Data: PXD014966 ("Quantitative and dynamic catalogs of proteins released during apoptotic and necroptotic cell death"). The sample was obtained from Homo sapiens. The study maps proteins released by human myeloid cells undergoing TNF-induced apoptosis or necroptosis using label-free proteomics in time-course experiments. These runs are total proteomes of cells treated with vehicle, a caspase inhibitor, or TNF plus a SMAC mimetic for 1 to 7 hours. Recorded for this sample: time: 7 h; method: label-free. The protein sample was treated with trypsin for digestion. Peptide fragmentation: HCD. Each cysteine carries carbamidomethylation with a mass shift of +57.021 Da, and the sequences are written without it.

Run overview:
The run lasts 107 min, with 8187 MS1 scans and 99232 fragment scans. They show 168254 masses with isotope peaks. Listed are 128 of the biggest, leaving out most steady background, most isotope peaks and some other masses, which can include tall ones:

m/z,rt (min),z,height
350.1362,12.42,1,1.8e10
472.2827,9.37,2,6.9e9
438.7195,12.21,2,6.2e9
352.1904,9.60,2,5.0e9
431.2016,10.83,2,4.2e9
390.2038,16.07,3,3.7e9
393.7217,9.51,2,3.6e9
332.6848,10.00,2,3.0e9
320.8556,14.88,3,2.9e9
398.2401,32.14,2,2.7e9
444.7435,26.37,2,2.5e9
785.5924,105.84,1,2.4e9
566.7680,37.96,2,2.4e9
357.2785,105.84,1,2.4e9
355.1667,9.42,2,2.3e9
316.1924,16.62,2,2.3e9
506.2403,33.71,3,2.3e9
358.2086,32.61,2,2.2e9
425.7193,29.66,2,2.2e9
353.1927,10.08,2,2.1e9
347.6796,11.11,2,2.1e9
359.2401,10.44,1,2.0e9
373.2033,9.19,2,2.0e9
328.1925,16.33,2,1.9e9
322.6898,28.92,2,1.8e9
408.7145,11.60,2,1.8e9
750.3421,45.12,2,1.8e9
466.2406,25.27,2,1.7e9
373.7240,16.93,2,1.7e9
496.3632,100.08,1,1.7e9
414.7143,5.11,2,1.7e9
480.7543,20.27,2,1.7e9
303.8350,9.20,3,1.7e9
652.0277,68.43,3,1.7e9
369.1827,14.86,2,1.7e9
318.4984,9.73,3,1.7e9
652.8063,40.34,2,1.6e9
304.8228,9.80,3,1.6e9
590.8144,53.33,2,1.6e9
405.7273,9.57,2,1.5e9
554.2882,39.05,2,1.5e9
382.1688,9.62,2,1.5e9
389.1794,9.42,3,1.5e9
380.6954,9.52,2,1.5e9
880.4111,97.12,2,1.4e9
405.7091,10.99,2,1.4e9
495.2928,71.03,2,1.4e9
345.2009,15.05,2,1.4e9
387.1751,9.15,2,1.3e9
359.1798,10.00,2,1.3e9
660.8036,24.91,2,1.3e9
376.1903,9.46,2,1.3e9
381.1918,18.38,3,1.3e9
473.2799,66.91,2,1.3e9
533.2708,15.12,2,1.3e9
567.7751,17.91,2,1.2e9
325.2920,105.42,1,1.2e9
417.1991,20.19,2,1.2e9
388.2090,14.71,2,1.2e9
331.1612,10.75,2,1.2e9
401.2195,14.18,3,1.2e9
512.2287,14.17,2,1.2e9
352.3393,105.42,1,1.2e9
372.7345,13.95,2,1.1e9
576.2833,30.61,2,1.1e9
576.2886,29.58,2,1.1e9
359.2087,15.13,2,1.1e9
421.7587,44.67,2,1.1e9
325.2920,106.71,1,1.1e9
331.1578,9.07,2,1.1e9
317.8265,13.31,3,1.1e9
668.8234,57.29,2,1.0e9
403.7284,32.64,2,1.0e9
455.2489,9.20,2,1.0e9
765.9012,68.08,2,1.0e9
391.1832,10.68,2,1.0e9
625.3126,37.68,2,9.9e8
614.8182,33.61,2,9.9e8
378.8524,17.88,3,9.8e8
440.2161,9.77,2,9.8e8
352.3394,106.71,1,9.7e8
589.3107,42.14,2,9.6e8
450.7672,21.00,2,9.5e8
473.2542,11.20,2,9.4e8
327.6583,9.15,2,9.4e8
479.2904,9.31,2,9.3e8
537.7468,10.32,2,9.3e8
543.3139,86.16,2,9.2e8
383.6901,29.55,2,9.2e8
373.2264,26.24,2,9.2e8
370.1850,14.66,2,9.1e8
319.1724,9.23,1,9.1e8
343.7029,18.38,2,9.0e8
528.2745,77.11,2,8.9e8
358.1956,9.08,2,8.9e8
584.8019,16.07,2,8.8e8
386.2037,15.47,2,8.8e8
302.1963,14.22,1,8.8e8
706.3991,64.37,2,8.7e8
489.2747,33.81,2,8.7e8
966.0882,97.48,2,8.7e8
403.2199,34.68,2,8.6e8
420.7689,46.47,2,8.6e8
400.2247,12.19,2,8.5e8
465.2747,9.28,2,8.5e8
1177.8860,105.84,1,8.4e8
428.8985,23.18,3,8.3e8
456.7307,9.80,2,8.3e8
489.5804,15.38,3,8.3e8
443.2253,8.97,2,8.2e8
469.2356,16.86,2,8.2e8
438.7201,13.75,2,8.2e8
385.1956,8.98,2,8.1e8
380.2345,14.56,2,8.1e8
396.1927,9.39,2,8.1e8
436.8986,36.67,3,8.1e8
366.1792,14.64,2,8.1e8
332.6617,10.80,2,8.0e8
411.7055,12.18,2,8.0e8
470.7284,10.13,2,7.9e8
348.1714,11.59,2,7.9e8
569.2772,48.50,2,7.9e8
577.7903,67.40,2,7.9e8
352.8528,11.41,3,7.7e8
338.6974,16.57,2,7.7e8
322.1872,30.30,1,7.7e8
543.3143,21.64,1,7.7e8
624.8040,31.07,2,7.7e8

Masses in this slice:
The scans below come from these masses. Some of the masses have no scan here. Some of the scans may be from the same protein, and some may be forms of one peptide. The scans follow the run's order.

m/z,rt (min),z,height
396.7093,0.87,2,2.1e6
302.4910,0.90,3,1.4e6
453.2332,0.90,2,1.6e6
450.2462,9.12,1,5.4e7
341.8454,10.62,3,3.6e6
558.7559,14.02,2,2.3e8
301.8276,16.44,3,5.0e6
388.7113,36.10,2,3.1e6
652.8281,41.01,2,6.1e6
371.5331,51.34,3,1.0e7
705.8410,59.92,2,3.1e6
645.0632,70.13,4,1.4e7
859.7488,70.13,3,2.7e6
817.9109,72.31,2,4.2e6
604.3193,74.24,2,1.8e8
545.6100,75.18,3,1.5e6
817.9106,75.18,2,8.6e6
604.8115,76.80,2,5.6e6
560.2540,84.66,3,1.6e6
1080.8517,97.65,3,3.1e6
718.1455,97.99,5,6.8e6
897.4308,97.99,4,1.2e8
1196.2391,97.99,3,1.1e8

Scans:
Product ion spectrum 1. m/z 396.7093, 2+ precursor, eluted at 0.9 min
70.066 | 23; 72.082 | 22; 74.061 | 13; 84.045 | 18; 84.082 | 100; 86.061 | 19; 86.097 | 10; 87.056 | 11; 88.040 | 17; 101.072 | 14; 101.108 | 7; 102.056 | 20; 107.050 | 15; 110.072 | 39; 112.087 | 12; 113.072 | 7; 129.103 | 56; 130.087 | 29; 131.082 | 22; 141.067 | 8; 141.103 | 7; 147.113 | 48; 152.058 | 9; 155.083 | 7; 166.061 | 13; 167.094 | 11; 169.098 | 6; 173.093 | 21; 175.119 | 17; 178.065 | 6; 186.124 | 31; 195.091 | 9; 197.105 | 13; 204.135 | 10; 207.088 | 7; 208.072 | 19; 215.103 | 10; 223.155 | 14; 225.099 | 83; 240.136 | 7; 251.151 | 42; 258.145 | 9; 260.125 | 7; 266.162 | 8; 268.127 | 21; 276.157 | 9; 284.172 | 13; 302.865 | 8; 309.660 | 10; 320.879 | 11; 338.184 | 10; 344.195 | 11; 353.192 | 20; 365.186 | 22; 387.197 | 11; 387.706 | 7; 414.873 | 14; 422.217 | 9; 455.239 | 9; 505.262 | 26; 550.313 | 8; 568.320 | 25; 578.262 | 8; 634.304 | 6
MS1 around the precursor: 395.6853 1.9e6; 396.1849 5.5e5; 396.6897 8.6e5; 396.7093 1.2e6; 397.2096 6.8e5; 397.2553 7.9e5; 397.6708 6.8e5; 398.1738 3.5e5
Matched peaks: imm(K-NH3) = 84.08 | b2 = 225.10 | y1-H2O = 129.10 | y1 = 147.11 | imm(H) = 110.07 | y1-NH3 = 130.09 | y5 = 568.32 | y6++ = 353.19 | a2 = 197.11 | y2 = 284.17 | imm(N) = 87.06 | imm(L/I) = 86.10 | b3 = 338.18 | HLNG internal = 422.22 | y4 = 455.24 | y2-H2O = 266.16 | b2-H2O = 207.09 | precursor-H2O++ = 387.71 | imm(K) = 101.11
Top candidate: SHLNGHK - high
From: Polypyrimidine tract-binding protein 1 (PTBP1, P26599)

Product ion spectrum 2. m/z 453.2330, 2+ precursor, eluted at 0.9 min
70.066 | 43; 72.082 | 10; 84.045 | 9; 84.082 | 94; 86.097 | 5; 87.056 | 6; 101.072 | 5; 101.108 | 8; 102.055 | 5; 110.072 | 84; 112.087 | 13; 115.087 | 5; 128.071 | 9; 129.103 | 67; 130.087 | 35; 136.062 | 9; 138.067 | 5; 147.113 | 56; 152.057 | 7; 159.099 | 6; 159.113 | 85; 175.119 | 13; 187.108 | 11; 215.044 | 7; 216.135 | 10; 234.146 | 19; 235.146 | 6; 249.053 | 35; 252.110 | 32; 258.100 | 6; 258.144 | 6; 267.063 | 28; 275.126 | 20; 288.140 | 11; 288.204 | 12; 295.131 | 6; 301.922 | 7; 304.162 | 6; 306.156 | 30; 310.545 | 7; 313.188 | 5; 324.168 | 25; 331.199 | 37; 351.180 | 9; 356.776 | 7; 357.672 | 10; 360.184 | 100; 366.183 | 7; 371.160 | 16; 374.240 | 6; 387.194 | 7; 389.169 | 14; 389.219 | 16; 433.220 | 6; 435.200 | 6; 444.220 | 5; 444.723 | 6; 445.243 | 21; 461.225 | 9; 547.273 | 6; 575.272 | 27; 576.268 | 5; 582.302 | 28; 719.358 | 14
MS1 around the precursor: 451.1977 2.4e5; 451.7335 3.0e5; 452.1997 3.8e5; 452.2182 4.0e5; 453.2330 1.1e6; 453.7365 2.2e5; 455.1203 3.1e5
Matched peaks: y6++ = 360.18 | imm(K-NH3) = 84.08 | a2 = 159.11 | imm(H) = 110.07 | y1-H2O = 129.10 | y1 = 147.11 | imm(P) = 70.07 | y3 = 331.20 | y1-NH3 = 130.09 | HN internal = 252.11 | b3-H2O = 306.16 | y5 = 582.30 | b5 = 575.27 | b3 = 324.17 | y4 = 445.24 | HH internal = 275.13 | y2 = 234.15 | HHN internal = 389.17 | y6 = 719.36 | b5++ = 288.14 | b2 = 187.11 | y2-H2O = 216.14 | imm(V) = 72.08 | b4 = 461.23 | y6-H2O++ = 351.18 | imm(K) = 101.11 | a5 = 547.27 | precursor-NH3++ = 444.72 | imm(N) = 87.06 | y3-H2O = 313.19
Top candidate: SVHHNPSK - high
From: WASH complex subunit 4 (WASHC4, Q2M389)

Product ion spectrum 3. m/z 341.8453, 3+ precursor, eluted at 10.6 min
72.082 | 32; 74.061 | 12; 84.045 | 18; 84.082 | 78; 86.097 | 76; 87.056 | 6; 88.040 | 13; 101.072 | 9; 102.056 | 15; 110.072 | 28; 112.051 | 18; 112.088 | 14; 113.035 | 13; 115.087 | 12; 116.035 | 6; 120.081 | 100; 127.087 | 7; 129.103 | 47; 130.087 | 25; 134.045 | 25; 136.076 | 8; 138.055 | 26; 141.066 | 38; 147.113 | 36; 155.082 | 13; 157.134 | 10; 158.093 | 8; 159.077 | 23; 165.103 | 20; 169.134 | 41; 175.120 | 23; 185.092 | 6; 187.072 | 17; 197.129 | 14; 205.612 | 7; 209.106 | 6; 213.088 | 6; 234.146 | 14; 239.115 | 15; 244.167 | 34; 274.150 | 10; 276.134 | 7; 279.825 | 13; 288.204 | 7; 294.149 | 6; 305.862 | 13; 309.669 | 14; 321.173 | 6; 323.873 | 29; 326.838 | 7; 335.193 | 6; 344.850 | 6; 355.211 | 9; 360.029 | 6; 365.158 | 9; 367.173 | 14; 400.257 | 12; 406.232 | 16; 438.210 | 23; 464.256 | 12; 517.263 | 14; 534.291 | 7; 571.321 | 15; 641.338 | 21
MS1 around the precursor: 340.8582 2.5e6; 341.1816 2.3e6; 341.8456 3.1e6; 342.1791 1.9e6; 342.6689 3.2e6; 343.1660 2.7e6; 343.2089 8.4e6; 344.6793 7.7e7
Matched peaks: imm(K-NH3) = 84.08 | y1-H2O = 129.10 | y1 = 147.11 | imm(V) = 72.08 | imm(H) = 110.07 | y1-NH3 = 130.09 | a2 = 159.08 | y6 = 641.34 | imm(Q-NH3) = 84.05 | b2 = 187.07 | imm(D) = 88.04 | y8+++ = 279.83 | y1++ = 74.06 | imm(Q) = 101.07 | y3 = 355.21 | y6++ = 321.17
Top candidate: ADPVSAQHAK - very low
From: Polypyrimidine tract-binding protein 1 (PTBP1, P26599), if the peptide is right

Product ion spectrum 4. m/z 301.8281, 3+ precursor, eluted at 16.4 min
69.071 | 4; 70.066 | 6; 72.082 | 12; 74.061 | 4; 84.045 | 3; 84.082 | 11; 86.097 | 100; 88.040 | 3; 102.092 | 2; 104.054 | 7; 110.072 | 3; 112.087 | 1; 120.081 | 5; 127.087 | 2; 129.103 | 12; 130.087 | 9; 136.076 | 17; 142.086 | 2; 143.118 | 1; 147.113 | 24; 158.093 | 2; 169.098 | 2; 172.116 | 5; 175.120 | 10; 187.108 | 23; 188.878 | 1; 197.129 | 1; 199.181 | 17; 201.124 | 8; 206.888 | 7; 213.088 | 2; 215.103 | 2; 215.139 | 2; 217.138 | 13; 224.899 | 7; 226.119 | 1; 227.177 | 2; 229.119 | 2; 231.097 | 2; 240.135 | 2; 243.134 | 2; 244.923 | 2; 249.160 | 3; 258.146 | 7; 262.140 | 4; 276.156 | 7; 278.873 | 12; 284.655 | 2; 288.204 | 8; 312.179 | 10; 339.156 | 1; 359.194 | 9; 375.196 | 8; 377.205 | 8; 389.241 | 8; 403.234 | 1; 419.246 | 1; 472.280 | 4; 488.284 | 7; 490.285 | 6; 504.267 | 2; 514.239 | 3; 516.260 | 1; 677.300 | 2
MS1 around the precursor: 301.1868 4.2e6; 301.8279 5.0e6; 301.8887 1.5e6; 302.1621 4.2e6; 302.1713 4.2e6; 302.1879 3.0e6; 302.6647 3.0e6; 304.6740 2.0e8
Matched peaks: imm(L/I) = 86.10 | a2 = 199.18 | imm(Y) = 136.08 | y2 = 312.18 | y1 = 175.12 | y4 = 514.24 | imm(D) = 88.04 | imm(H) = 110.07 | b2 = 227.18 | y1-NH3 = 158.09 | y5 = 677.30 | imm(R-NH3) = 112.09 | y5++ = 339.16
Top candidate: IIYSDHR - medium
From: Adenosine deaminase 2 (ADA2, Q9NZK5), if the peptide is right

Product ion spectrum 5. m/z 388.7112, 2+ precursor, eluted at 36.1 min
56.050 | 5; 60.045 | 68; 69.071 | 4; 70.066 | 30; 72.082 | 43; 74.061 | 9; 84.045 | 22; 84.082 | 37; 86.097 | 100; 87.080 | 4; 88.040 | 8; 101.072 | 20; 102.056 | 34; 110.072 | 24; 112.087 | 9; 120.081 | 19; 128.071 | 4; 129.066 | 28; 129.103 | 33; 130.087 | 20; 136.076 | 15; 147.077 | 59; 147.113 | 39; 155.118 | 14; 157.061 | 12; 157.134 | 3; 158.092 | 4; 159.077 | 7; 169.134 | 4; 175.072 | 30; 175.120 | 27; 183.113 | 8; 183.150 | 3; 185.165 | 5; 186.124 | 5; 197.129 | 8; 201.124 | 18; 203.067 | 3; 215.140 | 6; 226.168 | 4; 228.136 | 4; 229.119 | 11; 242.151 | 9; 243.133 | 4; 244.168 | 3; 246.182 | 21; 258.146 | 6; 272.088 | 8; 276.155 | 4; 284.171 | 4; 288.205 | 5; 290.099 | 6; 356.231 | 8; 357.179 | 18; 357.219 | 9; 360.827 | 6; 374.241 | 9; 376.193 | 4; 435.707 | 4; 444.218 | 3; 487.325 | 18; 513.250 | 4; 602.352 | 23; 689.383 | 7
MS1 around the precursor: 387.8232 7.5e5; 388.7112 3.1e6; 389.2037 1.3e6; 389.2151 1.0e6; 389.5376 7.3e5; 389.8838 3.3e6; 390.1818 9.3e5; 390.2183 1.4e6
Matched peaks: imm(L/I) = 86.10 | a1 = 60.05 | a2 = 147.08 | y1 = 147.11 | imm(K-NH3) = 84.08 | y1-H2O = 129.10 | b2 = 175.07 | y5 = 602.35 | y1-NH3 = 130.09 | DL-CO internal = 201.12 | y4 = 487.33 | b2-H2O = 157.06 | DL internal = 229.12 | y3 = 374.24 | imm(D) = 88.04 | y3-H2O = 356.23 | b3-H2O = 272.09 | y6 = 689.38 | b3 = 290.10 | IN internal = 228.14 | SD internal = 203.07 | y4++ = 244.17
Top candidate: SSDLINK - high
From: UPF0606 protein KIAA1549 (KIAA1549, Q9HCM3)

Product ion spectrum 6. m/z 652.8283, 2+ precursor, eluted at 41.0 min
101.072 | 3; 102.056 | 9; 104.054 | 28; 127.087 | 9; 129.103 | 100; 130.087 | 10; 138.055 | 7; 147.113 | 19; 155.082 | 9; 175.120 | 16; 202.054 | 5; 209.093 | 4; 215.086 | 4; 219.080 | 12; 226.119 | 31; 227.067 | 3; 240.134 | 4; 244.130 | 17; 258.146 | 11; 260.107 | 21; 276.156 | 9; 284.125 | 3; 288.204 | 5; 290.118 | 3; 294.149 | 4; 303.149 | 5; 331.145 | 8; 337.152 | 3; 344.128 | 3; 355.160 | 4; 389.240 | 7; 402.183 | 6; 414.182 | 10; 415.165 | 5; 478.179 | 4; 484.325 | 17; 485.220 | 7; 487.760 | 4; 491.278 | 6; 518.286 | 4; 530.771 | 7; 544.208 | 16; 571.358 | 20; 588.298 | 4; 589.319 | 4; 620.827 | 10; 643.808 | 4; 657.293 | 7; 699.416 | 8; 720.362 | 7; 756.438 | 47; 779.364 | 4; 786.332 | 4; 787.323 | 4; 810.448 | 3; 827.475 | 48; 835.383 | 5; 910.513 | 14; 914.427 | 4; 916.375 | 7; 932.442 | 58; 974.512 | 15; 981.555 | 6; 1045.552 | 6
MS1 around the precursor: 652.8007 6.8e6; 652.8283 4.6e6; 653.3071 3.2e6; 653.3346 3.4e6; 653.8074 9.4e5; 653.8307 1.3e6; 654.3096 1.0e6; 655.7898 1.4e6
Matched peaks: y8 = 827.48 | y7 = 756.44 | imm(M) = 104.05 | b3 = 260.11 | y5 = 571.36 | y4 = 484.33 | y1 = 175.12 | y9 = 974.51 | y9-CH4SO = 910.51 | b5-CH4SO = 414.18 | precursor-CH4SO++ = 620.83 | b4 = 331.15 | y6 = 699.42 | b6-CH4SO = 485.22 | y10-CH4SO = 981.56 | y10 = 1045.55 | a4 = 303.15 | y2 = 288.20 | b5 = 478.18 | y9++ = 487.76 | a2 = 101.07 | AM(+15.99)A internal = 290.12 | y8-NH3 = 810.45
Top candidate: AGMAM(+15.99)AGQSPVLR - high
From: Polypyrimidine tract-binding protein 1 (PTBP1, P26599)

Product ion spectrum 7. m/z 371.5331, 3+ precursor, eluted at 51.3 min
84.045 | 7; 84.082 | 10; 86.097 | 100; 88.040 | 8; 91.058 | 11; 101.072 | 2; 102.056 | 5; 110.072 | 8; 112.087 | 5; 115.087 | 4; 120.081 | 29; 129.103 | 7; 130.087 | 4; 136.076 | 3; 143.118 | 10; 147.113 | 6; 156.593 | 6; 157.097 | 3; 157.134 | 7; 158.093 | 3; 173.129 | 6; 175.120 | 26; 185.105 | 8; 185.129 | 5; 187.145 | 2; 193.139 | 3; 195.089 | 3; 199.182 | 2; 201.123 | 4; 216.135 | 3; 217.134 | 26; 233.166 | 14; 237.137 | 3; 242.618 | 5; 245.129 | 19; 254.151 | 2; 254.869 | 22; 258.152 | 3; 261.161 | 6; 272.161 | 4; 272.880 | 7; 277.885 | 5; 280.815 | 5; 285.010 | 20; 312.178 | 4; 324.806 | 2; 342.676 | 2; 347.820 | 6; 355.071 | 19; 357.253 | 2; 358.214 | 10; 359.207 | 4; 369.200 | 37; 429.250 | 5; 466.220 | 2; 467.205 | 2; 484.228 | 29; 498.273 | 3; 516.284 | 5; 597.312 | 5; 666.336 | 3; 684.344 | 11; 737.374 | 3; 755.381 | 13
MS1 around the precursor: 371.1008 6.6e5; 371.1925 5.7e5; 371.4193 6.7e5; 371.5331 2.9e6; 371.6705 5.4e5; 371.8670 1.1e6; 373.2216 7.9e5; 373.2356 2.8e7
Matched peaks: imm(L/I) = 86.10 | y3 = 369.20 | imm(F) = 120.08 | y4 = 484.23 | y1 = 175.12 | a2 = 217.13 | b2 = 245.13 | FL-CO internal = 233.17 | y7 = 755.38 | y6 = 684.34 | b3 = 358.21 | imm(H) = 110.07 | imm(D) = 88.04 | y3++ = 185.11 | LA-CO internal = 157.13 | FL internal = 261.16 | y2++ = 156.59 | SL-CO internal = 173.13 | LA internal = 185.13 | y5 = 597.31 | imm(R-NH3) = 112.09 | b5 = 516.28 | y4++ = 242.62 | b4 = 429.25 | SL internal = 201.12 | y2 = 312.18 | LAS internal = 272.16 | GH internal = 195.09 | b5-H2O = 498.27 | y1-NH3 = 158.09 | y6-H2O = 666.34 | y7-H2O = 737.37 | y4-H2O = 466.22 | y4-NH3 = 467.21 | y6++ = 342.68 | LAS-H2O internal = 254.15
Top candidate: PFLASLDGHR - high
From: DDB1- and CUL4-associated factor 13 (DCAF13, Q9NV06)

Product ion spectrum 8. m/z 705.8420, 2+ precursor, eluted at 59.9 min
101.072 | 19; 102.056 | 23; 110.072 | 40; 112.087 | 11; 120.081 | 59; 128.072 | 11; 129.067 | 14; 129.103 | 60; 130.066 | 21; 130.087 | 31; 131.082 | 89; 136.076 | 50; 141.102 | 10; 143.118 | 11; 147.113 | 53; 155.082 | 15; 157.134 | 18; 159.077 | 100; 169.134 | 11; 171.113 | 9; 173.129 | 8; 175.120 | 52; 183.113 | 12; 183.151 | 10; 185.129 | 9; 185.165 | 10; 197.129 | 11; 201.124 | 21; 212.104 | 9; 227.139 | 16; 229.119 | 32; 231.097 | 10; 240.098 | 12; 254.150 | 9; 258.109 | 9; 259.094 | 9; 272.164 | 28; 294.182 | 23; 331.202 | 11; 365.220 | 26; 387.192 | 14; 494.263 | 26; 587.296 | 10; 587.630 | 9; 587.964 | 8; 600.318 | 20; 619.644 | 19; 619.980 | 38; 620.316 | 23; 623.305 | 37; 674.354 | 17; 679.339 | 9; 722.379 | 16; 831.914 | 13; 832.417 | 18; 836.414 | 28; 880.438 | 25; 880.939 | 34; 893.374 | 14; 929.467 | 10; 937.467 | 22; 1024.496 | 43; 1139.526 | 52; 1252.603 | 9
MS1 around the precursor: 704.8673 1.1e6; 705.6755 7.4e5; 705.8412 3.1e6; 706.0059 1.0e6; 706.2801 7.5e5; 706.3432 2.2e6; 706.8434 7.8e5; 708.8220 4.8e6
Matched peaks: b2 = 159.08 | a2 = 131.08 | y1-H2O = 129.10 | imm(F) = 120.08 | y1 = 147.11 | y10 = 1139.53 | y9 = 1024.50 | y5 = 623.31 | LD internal = 229.12 | y1-NH3 = 130.09 | b3 = 272.16 | y7 = 836.41 | y4 = 494.26 | y3 = 365.22 | y2 = 294.18 | imm(E) = 102.06 | y8 = 937.47 | LD-CO internal = 201.12 | AL-CO internal = 157.13 | y6 = 722.38 | b4 = 387.19 | EE-CO internal = 231.10 | AL internal = 185.13 | b3-H2O = 254.15 | EE internal = 259.09 | y11 = 1252.60
Top candidate: SALDSTNVEEAFK - high
From: Ras-related protein Rab-11B (RAB11B, Q15907)

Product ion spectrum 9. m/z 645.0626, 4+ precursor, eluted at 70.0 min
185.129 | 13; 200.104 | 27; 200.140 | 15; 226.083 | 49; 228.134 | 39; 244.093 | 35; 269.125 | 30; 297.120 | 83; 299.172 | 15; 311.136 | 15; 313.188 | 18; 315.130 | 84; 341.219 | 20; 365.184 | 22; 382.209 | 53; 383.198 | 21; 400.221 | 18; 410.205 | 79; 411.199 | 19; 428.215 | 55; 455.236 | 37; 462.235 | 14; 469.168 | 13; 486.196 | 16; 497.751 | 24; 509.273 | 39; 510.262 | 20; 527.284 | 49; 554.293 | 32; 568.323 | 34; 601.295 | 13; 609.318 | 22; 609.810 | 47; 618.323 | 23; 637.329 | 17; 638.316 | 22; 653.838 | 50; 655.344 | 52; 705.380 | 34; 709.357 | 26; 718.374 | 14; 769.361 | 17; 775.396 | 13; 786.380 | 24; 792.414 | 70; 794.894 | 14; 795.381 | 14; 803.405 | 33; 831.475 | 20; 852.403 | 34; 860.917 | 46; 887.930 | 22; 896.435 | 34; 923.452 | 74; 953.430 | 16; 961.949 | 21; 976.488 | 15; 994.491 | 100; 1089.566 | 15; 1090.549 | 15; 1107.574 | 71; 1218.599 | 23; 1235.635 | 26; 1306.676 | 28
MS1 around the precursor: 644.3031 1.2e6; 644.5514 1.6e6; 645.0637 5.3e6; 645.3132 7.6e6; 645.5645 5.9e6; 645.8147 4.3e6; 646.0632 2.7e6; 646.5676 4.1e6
Matched peaks: y9 = 994.49 | b3 = 315.13 | b3-H2O = 297.12 | b4-H2O = 410.21 | y8 = 923.45 | y10 = 1107.57 | y7 = 792.41 | b4 = 428.22 | b6 = 655.34 | y12++ = 653.84 | b5 = 527.28 | b2-H2O = 226.08 | y11-NH3++ = 609.81 | y16++ = 860.92 | VQ internal = 228.13 | b5-H2O = 509.27 | y4 = 455.24 | b2 = 244.09 | y5 = 568.32 | y16-NH3++ = 852.40 | y6 = 705.38 | y17++ = 896.44 | y15++ = 803.41 | y10++ = 554.29 | y12 = 1306.68 | QA internal = 200.10 | y13-NH3++ = 709.36 | y11 = 1235.64 | y9++ = 497.75 | b7 = 786.38 | y11++ = 618.32 | y11-NH3 = 1218.60 | y11-H2O++ = 609.32 | b6-NH3 = 638.32 | y17-NH3++ = 887.93 | y18++ = 961.95 | b5-NH3 = 510.26 | LVQ internal = 341.22 | a4 = 400.22 | AQL internal = 313.19 | b7-NH3 = 769.36 | b6-H2O = 637.33 | y18-NH3++ = 953.43 | y9-H2O = 976.49 | y10-NH3 = 1090.55 | VQ-CO internal = 200.14 | NAL internal = 299.17 | y10-H2O = 1089.57 | y15-NH3++ = 794.89 | y8++ = 462.24 | y7-NH3 = 775.40 | AL internal = 185.13
Top candidate: ENALVQMADGNQAQLAMSHLNGHK - high
From: Polypyrimidine tract-binding protein 1 (PTBP1, P26599)

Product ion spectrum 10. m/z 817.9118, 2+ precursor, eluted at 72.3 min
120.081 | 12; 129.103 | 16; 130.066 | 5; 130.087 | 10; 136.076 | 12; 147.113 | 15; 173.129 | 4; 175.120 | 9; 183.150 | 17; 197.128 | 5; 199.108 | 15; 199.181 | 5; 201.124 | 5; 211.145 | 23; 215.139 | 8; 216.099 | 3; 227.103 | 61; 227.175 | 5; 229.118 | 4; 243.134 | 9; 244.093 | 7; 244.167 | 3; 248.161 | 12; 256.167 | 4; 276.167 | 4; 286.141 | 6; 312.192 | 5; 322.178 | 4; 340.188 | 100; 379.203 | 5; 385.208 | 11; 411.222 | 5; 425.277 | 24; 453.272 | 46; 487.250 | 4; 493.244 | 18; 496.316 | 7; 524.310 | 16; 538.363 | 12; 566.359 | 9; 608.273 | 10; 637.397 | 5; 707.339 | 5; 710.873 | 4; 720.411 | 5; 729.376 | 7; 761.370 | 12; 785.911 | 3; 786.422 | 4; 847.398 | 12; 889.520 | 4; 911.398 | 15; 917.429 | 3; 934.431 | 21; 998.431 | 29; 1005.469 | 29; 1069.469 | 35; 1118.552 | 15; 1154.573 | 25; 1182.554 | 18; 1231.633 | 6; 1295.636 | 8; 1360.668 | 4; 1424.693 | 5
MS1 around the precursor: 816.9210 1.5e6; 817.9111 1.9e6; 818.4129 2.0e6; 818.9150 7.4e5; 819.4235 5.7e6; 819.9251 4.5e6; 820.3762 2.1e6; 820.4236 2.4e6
Matched peaks: b3 = 340.19 | PE internal = 227.10 | b4 = 453.27 | y10 = 1069.47 | y10-CH4SO = 1005.47 | y9 = 998.43 | a4 = 425.28 | b2 = 211.15 | y9-CH4SO = 934.43 | y11 = 1182.55 | y4 = 493.24 | a2 = 183.15 | y1-H2O = 129.10 | PELLA internal = 524.31 | y1 = 147.11 | PE-CO internal = 199.11 | y8 = 911.40 | y11-CH4SO = 1118.55 | y2 = 248.16 | y14++ = 761.37 | a5 = 538.36 | y8-CH4SO = 847.40 | y5 = 608.27 | y1-NH3 = 130.09 | b5 = 566.36 | EL internal = 243.13 | y12 = 1295.64 | EL-CO internal = 215.14 | y14-CH4SO++ = 729.38 | y12-CH4SO = 1231.63 | y13 = 1424.69 | y3 = 379.20 | b6 = 637.40 | LL-CO internal = 199.18 | y6 = 707.34 | a3 = 312.19 | LL internal = 227.18 | b3-H2O = 322.18 | precursor-CH4SO++ = 785.91 | ASG internal = 216.10
Top candidate: IPELLASGM(+15.99)VDNMTK - high
From: Leukocyte elastase inhibitor (SERPINB1, P30740)

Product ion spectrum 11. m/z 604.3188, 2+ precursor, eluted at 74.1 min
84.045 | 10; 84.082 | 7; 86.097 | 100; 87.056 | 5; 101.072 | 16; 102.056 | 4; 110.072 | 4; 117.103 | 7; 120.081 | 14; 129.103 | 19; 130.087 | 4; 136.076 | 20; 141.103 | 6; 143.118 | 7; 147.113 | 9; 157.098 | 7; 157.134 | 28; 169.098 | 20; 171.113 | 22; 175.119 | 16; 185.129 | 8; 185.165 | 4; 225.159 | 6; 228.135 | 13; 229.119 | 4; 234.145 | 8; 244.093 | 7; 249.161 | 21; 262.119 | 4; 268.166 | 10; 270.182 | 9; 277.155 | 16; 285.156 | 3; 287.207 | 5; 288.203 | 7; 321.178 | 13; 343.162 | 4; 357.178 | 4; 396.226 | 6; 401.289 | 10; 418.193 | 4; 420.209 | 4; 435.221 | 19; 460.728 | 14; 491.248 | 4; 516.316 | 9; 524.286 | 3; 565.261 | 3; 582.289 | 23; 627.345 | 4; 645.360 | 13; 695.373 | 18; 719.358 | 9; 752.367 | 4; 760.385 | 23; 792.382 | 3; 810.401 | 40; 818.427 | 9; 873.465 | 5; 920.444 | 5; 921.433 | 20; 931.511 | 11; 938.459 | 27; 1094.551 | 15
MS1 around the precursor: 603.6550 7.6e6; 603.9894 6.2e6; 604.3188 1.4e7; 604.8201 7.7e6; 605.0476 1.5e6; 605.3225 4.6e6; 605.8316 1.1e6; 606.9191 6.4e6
Matched peaks: imm(L/I) = 86.10 | y7 = 810.40 | y8 = 938.46 | y5 = 582.29 | b2 = 171.11 | y8-NH3 = 921.43 | y1-H2O = 129.10 | y4 = 435.22 | y6 = 695.37 | imm(Q) = 101.07 | y10 = 1094.55 | imm(F) = 120.08 | y8-H2O++ = 460.73 | VQ internal = 228.14 | y3 = 321.18 | imm(Q-NH3) = 84.05 | b3 = 270.18 | y1 = 147.11 | y2 = 234.15 | QD internal = 244.09 | a2 = 143.12 | imm(K-NH3) = 84.08 | GV internal = 157.10 | imm(N) = 87.06 | y8-H2O = 920.44 | y1-NH3 = 130.09 | QDL internal = 357.18 | DL internal = 229.12 | y4-NH3 = 418.19 | FN internal = 262.12 | VQD internal = 343.16 | y5-NH3 = 565.26 | y7-H2O = 792.38 | GVQ internal = 285.16
Top candidate: LGVQDLFNSSK - high
From: Leukocyte elastase inhibitor (SERPINB1, P30740)
Another precursor seems to contribute: ALPAVQQNNLDEDLIR, 3+, precursor 603.65. Ions: y1 = 175.12 | b2 = 185.13 | y2 = 288.20 | y3 = 401.29 | y4 = 516.32 | y5 = 645.36 | y6 = 760.39 | y7 = 873.47

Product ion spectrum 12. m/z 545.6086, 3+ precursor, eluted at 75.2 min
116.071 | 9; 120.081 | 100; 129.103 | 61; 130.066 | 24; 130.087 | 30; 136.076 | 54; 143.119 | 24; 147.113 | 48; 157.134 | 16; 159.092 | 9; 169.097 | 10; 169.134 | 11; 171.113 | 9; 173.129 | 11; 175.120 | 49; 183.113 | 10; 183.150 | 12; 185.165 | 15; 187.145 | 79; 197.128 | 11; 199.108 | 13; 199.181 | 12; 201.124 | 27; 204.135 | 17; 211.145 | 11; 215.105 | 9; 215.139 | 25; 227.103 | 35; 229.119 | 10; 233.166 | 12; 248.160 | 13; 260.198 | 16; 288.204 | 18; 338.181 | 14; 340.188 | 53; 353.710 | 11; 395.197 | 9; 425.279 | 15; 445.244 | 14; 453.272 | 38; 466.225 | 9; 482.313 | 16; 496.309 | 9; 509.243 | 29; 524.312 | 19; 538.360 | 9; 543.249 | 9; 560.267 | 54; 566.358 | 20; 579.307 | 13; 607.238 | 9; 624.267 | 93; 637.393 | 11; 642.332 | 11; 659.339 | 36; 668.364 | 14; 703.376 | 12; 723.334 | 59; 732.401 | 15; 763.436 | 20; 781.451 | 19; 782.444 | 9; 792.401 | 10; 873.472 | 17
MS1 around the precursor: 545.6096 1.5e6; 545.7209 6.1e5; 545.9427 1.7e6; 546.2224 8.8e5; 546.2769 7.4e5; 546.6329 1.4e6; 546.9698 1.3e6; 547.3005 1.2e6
Same neutral mass as scan 10, in a different charge state, but 3 min later. A modification may sit on another residue here, which would move the fragments between the two sites. Recurring here: that scan's b2, b3, b4, b5, b6, y1 and y2.
Matched peaks: y5 = 624.27 | y1-H2O = 129.10 | y6 = 723.33 | y5-CH4SO = 560.27 | b3 = 340.19 | y1 = 147.11 | b4 = 453.27 | y6-CH4SO = 659.34 | y1-NH3 = 130.09 | y4 = 509.24 | b8-H2O = 763.44 | b5 = 566.36 | b8 = 781.45 | PELLA internal = 524.31 | a4 = 425.28 | y4-CH4SO = 445.24 | y2 = 248.16 | a2 = 183.15 | b6 = 637.39 | b2 = 211.15 | a5 = 538.36 | y5-NH3 = 607.24 | y2-NH3++ = 116.07 | y3 = 395.20
Top candidate: IPELLASGMVDNM(+15.99)TK - high
From: Leukocyte elastase inhibitor (SERPINB1, P30740)

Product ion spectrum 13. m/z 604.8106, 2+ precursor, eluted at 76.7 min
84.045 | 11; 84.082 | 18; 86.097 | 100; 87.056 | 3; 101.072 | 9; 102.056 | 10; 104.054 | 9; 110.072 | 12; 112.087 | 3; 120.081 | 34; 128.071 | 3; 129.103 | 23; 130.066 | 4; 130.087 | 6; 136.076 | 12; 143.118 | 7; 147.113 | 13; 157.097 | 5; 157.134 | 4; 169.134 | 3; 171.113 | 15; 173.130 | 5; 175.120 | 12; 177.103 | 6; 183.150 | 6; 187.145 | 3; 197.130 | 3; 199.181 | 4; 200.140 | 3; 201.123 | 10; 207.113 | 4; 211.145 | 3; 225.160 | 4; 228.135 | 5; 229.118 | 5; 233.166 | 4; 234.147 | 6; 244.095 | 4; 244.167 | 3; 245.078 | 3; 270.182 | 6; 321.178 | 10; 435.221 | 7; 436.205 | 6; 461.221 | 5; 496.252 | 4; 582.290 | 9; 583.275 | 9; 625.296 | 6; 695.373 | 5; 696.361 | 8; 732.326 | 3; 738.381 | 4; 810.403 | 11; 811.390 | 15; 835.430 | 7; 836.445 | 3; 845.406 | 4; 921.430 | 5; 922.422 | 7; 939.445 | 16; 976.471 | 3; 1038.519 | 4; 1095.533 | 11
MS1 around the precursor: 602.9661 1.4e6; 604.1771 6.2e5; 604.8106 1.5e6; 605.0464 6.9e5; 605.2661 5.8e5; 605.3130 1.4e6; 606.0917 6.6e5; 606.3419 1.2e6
Relative to scan 11, the neutral mass is about 0.98 Da heavier. The peaks in common include that scan's b2, b3, y1, y2 and y3. Shifted by that mass: that scan's y4 to 436.21, y5 to 583.28, y6 to 696.36, y7 to 811.39, y8 to 939.45.
Matched peaks: imm(L/I) = 86.10 | imm(F) = 120.08 | y1-H2O = 129.10 | imm(K-NH3) = 84.08 | y8 = 939.45 | b2 = 171.11 | y7 = 811.39 | y1 = 147.11 | y10 = 1095.53 | imm(Q-NH3) = 84.05 | y3 = 321.18 | DL-CO internal = 201.12 | imm(Q) = 101.07 | y5 = 583.28 | y6 = 696.36 | y8-NH3 = 922.42 | a2 = 143.12 | y4 = 436.21 | y1-NH3 = 130.09 | y2 = 234.15 | b3 = 270.18 | GV internal = 157.10 | VQ internal = 228.14 | DL internal = 229.12 | y8-H2O++ = 461.22 | y8-H2O = 921.43 | QD internal = 244.10 | y9 = 1038.52 | VQ-CO internal = 200.14
Top candidate: LGVQDLFN(+0.98)SSK - fairly high; alternatively LGVQ(+0.98)DLFNSSK - very low
From: Leukocyte elastase inhibitor (SERPINB1, P30740)

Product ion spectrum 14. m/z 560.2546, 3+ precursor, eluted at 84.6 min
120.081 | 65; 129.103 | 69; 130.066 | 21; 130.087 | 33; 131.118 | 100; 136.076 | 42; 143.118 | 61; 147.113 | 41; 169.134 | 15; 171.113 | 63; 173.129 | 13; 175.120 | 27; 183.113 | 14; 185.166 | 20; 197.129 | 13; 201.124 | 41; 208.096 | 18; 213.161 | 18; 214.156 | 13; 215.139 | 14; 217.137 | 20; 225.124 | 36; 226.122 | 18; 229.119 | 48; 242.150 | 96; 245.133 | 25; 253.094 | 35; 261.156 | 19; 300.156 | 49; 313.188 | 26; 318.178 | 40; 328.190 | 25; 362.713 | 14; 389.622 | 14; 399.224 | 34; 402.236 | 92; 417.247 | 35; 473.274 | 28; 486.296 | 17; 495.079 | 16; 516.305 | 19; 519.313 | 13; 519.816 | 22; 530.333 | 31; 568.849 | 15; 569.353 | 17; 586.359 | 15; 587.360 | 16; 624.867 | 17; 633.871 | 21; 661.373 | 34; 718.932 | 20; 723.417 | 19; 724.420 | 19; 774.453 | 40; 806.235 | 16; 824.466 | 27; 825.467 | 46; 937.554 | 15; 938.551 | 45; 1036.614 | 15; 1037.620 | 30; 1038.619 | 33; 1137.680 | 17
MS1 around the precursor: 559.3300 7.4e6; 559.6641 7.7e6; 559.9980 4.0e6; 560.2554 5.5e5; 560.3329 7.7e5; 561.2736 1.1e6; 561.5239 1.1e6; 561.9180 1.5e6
Matched peaks: y1-H2O = 129.10 | y1 = 147.11 | y7 = 774.45 | y3 = 318.18 | b2 = 253.09 | y4 = 417.25 | y6 = 661.37 | y1-NH3 = 130.09 | y5 = 530.33 | y2 = 261.16 | b7 = 806.24
Top candidate: DHADSNIVIMLVGNK with an iron(III) ion in place of three protons (+52.911 Da); the site is not settled - fairly high
From: Ras-related protein Rab-11B (RAB11B, Q15907) (or a close relative)

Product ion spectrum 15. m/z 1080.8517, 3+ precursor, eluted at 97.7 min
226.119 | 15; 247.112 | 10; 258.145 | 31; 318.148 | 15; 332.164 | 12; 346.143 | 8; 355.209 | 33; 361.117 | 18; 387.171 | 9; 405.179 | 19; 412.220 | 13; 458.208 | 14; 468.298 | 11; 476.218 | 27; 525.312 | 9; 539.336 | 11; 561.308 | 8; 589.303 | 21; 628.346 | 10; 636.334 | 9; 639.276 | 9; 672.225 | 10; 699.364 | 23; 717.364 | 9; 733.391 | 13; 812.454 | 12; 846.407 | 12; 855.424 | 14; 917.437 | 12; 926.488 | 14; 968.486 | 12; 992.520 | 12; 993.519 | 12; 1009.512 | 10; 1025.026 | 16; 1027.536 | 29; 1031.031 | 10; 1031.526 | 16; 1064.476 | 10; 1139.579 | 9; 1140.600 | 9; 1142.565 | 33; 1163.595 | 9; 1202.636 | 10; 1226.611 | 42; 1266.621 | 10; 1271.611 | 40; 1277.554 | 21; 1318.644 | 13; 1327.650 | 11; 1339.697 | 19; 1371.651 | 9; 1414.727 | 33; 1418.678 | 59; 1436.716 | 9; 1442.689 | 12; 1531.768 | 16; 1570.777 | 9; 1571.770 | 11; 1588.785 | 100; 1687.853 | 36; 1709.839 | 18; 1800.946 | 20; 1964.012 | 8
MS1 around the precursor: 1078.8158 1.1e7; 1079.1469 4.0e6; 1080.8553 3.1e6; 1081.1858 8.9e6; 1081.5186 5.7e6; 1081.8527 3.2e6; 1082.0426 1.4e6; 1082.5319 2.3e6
Matched peaks: y14 = 1588.79 | y12 = 1418.68 | y11 = 1271.61 | y15 = 1687.85 | y10 = 1142.57 | y3 = 355.21 | b3 = 258.15 | y9 = 1027.54 | b5 = 476.22 | y6 = 699.36 | b12 = 1277.55 | b6 = 589.30 | y16 = 1800.95 | b4 = 405.18 | EAC internal = 361.12 | y13 = 1531.77 | AVM(+15.99) internal = 318.15 | y8 = 926.49 | b5-H2O = 458.21 | b5-CH4SO = 412.22 | b8 = 846.41 | b9 = 917.44 | M(+15.99)AL internal = 332.16 | y7 = 812.45 | y4 = 468.30 | y5 = 539.34 | y14-NH3 = 1571.77 | VM(+15.99) internal = 247.11 | b7 = 717.36 | y14-H2O = 1570.78 | b4-H2O = 387.17 | a6 = 561.31 | y17 = 1964.01
Top candidate: SAVM(+15.99)ALQEACEAYLVGLFEDTNLCAIHAK - high
From: Histone H3.1 (H3C1, P68431)

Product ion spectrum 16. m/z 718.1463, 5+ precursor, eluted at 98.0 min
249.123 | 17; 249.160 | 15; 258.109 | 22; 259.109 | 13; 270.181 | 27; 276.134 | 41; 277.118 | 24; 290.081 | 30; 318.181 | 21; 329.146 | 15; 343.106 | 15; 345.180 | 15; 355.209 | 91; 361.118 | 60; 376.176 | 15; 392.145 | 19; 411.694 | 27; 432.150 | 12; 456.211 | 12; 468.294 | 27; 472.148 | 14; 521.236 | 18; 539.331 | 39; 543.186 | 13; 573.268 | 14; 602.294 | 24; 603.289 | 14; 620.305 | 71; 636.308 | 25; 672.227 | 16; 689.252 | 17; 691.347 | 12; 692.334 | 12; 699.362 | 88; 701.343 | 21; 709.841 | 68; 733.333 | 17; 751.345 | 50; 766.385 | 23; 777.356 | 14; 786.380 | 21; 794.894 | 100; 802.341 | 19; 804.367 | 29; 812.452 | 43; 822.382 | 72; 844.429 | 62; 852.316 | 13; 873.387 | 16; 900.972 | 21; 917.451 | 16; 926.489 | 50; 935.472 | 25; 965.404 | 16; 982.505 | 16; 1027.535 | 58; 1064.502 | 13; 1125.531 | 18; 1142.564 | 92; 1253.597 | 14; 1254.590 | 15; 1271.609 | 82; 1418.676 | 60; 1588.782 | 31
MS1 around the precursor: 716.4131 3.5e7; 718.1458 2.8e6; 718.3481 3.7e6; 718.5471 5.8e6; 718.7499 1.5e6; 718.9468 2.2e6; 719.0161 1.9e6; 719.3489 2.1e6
Against scan 15, the neutral mass is about 346.16 Da heavier. Recurring here: scan 15's y6, y7, y8, y9, y10, y11, y12 and y14. Shifted by that mass: scan 15's b4 to 751.35 (b7 here), b5 to 822.38 (b8 here), b6 to 935.47 (b9 here).
Matched peaks: y14++ = 794.89 | y10 = 1142.56 | y3 = 355.21 | y6 = 699.36 | y11 = 1271.61 | b8 = 822.38 | b6 = 620.31 | y12++ = 709.84 | y15++ = 844.43 | EAC internal = 361.12 | y12 = 1418.68 | y9 = 1027.54 | b7 = 751.35 | y8 = 926.49 | y7 = 812.45 | b2 = 276.13 | y5 = 539.33 | y14 = 1588.78 | CE internal = 290.08 | b8-H2O = 804.37 | LVG internal = 270.18 | y4 = 468.29 | y11++ = 636.31 | b9 = 935.47 | FE internal = 277.12 | b6-H2O = 602.29 | y13++ = 766.39 | QE internal = 258.11 | y14-NH3++ = 786.38 | GLF internal = 318.18 | y16++ = 900.97 | FED internal = 392.15 | b5 = 521.24 | y10-NH3 = 1125.53 | FE-CO internal = 249.12 | b7-H2O = 733.33 | y17++ = 982.51 | b9-H2O = 917.45 | SSAV internal = 345.18 | EAC-H2O internal = 343.11 | QEA internal = 329.15 | y11-NH3 = 1254.59 | y11-H2O = 1253.60 | b2-NH3 = 259.11
Top candidate: FQSSAVMALQEACEAYLVGLFEDTNLCAIHAK - high
From: Histone H3.1 (H3C1, P68431)

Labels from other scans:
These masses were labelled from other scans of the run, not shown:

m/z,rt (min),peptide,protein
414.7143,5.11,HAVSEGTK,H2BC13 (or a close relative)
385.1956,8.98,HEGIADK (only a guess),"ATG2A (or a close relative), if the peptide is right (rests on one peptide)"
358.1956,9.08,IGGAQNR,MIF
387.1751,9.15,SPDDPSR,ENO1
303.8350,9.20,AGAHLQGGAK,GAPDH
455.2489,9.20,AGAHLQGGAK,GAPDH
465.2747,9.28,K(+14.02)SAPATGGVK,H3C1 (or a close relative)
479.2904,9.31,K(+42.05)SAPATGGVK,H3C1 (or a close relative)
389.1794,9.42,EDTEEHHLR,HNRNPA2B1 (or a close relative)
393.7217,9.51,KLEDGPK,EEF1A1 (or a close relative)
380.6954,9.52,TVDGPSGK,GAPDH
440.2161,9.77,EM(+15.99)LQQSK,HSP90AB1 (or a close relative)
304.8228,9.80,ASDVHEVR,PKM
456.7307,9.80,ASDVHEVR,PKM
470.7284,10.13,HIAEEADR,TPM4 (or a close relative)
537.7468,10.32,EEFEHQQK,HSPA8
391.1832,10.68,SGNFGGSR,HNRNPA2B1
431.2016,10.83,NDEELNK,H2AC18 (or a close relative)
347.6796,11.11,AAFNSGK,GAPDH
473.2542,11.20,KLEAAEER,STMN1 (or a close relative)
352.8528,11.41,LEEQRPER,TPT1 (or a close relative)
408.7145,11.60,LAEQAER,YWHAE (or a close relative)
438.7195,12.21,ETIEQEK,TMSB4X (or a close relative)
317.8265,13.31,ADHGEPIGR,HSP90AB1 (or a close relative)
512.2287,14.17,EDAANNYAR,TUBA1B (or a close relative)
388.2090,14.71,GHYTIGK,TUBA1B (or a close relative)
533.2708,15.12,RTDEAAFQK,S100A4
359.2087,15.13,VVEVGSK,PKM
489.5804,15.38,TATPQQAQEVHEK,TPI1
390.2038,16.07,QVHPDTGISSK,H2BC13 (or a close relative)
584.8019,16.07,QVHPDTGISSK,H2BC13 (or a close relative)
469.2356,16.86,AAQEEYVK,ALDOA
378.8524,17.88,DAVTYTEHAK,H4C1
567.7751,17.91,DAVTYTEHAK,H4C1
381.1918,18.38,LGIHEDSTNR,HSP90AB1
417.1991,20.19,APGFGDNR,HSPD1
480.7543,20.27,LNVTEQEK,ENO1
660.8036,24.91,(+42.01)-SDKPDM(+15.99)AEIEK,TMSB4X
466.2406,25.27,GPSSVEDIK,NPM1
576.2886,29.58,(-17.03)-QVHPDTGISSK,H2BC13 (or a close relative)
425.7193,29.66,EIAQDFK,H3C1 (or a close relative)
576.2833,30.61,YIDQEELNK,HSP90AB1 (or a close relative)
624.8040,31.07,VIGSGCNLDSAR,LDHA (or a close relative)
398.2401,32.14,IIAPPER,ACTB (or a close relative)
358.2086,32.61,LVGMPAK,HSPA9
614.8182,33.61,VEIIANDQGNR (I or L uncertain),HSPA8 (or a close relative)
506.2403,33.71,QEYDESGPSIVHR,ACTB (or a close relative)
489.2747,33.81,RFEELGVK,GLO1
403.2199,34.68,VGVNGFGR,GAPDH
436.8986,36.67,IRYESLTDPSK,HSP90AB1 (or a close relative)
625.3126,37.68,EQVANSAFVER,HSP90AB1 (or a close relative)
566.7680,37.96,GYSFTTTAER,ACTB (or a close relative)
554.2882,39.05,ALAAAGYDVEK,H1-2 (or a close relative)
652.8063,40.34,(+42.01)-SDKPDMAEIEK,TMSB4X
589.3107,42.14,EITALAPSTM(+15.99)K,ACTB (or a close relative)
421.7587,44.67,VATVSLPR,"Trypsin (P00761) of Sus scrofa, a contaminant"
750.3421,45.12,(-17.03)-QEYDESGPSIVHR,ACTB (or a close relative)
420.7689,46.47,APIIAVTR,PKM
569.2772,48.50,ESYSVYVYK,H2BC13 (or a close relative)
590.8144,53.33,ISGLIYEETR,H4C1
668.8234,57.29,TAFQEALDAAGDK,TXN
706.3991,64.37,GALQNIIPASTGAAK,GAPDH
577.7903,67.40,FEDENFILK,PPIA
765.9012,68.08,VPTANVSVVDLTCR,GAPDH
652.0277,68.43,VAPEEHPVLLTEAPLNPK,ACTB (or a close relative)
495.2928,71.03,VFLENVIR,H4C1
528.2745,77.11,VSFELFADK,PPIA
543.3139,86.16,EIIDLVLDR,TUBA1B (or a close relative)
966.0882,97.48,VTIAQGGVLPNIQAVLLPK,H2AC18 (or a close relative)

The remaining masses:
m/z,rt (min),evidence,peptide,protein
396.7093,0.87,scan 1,SHLNGHK,PTBP1
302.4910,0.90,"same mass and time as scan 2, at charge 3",SVHHNPSK,WASHC4
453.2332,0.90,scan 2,SVHHNPSK,WASHC4
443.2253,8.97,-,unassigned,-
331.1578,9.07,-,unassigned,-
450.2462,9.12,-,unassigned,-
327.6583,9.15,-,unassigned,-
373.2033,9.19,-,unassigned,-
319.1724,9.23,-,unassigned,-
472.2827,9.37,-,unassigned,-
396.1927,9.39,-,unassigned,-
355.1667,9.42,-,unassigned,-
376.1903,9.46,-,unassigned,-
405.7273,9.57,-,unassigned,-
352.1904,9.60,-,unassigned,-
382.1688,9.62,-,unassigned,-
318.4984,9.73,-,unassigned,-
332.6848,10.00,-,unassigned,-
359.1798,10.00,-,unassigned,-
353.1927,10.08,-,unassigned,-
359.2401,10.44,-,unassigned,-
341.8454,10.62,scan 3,ADPVSAQHAK (only a guess),"PTBP1, if the peptide is right"
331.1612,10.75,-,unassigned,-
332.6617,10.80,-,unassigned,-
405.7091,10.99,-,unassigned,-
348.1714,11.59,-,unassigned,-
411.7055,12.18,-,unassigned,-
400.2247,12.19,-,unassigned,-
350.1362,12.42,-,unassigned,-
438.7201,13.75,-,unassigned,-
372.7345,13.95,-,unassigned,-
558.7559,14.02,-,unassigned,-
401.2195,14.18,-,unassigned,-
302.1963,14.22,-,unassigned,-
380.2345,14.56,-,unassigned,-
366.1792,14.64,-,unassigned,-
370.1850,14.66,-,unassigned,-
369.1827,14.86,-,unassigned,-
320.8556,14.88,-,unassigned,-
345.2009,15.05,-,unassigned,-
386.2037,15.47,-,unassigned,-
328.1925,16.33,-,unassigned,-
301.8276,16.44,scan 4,IIYSDHR (uncertain),"ADA2, if the peptide is right"
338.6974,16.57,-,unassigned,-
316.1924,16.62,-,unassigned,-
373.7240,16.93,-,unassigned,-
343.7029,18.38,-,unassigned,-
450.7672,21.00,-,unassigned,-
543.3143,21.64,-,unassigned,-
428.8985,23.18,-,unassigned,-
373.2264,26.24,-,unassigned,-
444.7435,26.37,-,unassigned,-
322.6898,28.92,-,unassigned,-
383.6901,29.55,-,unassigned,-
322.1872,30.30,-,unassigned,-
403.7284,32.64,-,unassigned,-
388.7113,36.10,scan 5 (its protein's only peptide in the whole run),SSDLINK,KIAA1549 (rests on one peptide)
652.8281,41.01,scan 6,AGMAM(+15.99)AGQSPVLR,PTBP1
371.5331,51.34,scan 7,PFLASLDGHR,DCAF13
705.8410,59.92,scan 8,SALDSTNVEEAFK,RAB11B
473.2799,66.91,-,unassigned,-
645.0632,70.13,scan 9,ENALVQMADGNQAQLAMSHLNGHK,PTBP1
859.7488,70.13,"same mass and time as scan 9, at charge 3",ENALVQMADGNQAQLAMSHLNGHK,PTBP1
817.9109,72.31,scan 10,IPELLASGM(+15.99)VDNMTK,SERPINB1
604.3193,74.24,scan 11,LGVQDLFNSSK,SERPINB1
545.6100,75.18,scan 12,IPELLASGMVDNM(+15.99)TK,SERPINB1
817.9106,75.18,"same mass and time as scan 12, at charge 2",IPELLASGMVDNM(+15.99)TK,SERPINB1
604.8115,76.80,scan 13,LGVQDLFN(+0.98)SSK (site uncertain),SERPINB1
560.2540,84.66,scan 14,"DHADSNIVIMLVGNK and an iron(III) ion in place of three protons (+52.911 Da), position not fixed by the fragments",RAB11B (or a close relative)
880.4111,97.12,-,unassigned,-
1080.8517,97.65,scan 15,SAVM(+15.99)ALQEACEAYLVGLFEDTNLCAIHAK,H3C1
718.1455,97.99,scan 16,FQSSAVMALQEACEAYLVGLFEDTNLCAIHAK,H3C1
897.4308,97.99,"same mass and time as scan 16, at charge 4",FQSSAVMALQEACEAYLVGLFEDTNLCAIHAK,H3C1
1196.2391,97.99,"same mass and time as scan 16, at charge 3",FQSSAVMALQEACEAYLVGLFEDTNLCAIHAK,H3C1
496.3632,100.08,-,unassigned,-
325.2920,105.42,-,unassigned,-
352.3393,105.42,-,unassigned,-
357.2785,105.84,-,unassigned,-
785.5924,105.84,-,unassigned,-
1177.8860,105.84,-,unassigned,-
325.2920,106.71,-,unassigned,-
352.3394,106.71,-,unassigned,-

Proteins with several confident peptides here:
- Scans 1, 6 and 9: 3 peptides of Polypyrimidine tract-binding protein 1 (PTBP1, P26599). These scans cover residues 173-185 and 401-424 of its 557 residues. Scan 3 may belong here too.
- Scans 8 and 14: 2 peptides of Ras-related protein Rab-11B (RAB11B, Q15907). These scans cover residues 111-125 and 154-166 of its 218 residues. 1 of the peptides could also come from a close relative.
- Scans 10, 11, 12 and 13: 2 peptides of Leukocyte elastase inhibitor (SERPINB1, P30740). These scans cover residues 144-158 and 291-301 of its 379 residues.
- Scans 15 and 16: 2 peptides of Histone H3.1 (H3C1, P68431). These scans cover residues 85-116 of its 136 residues.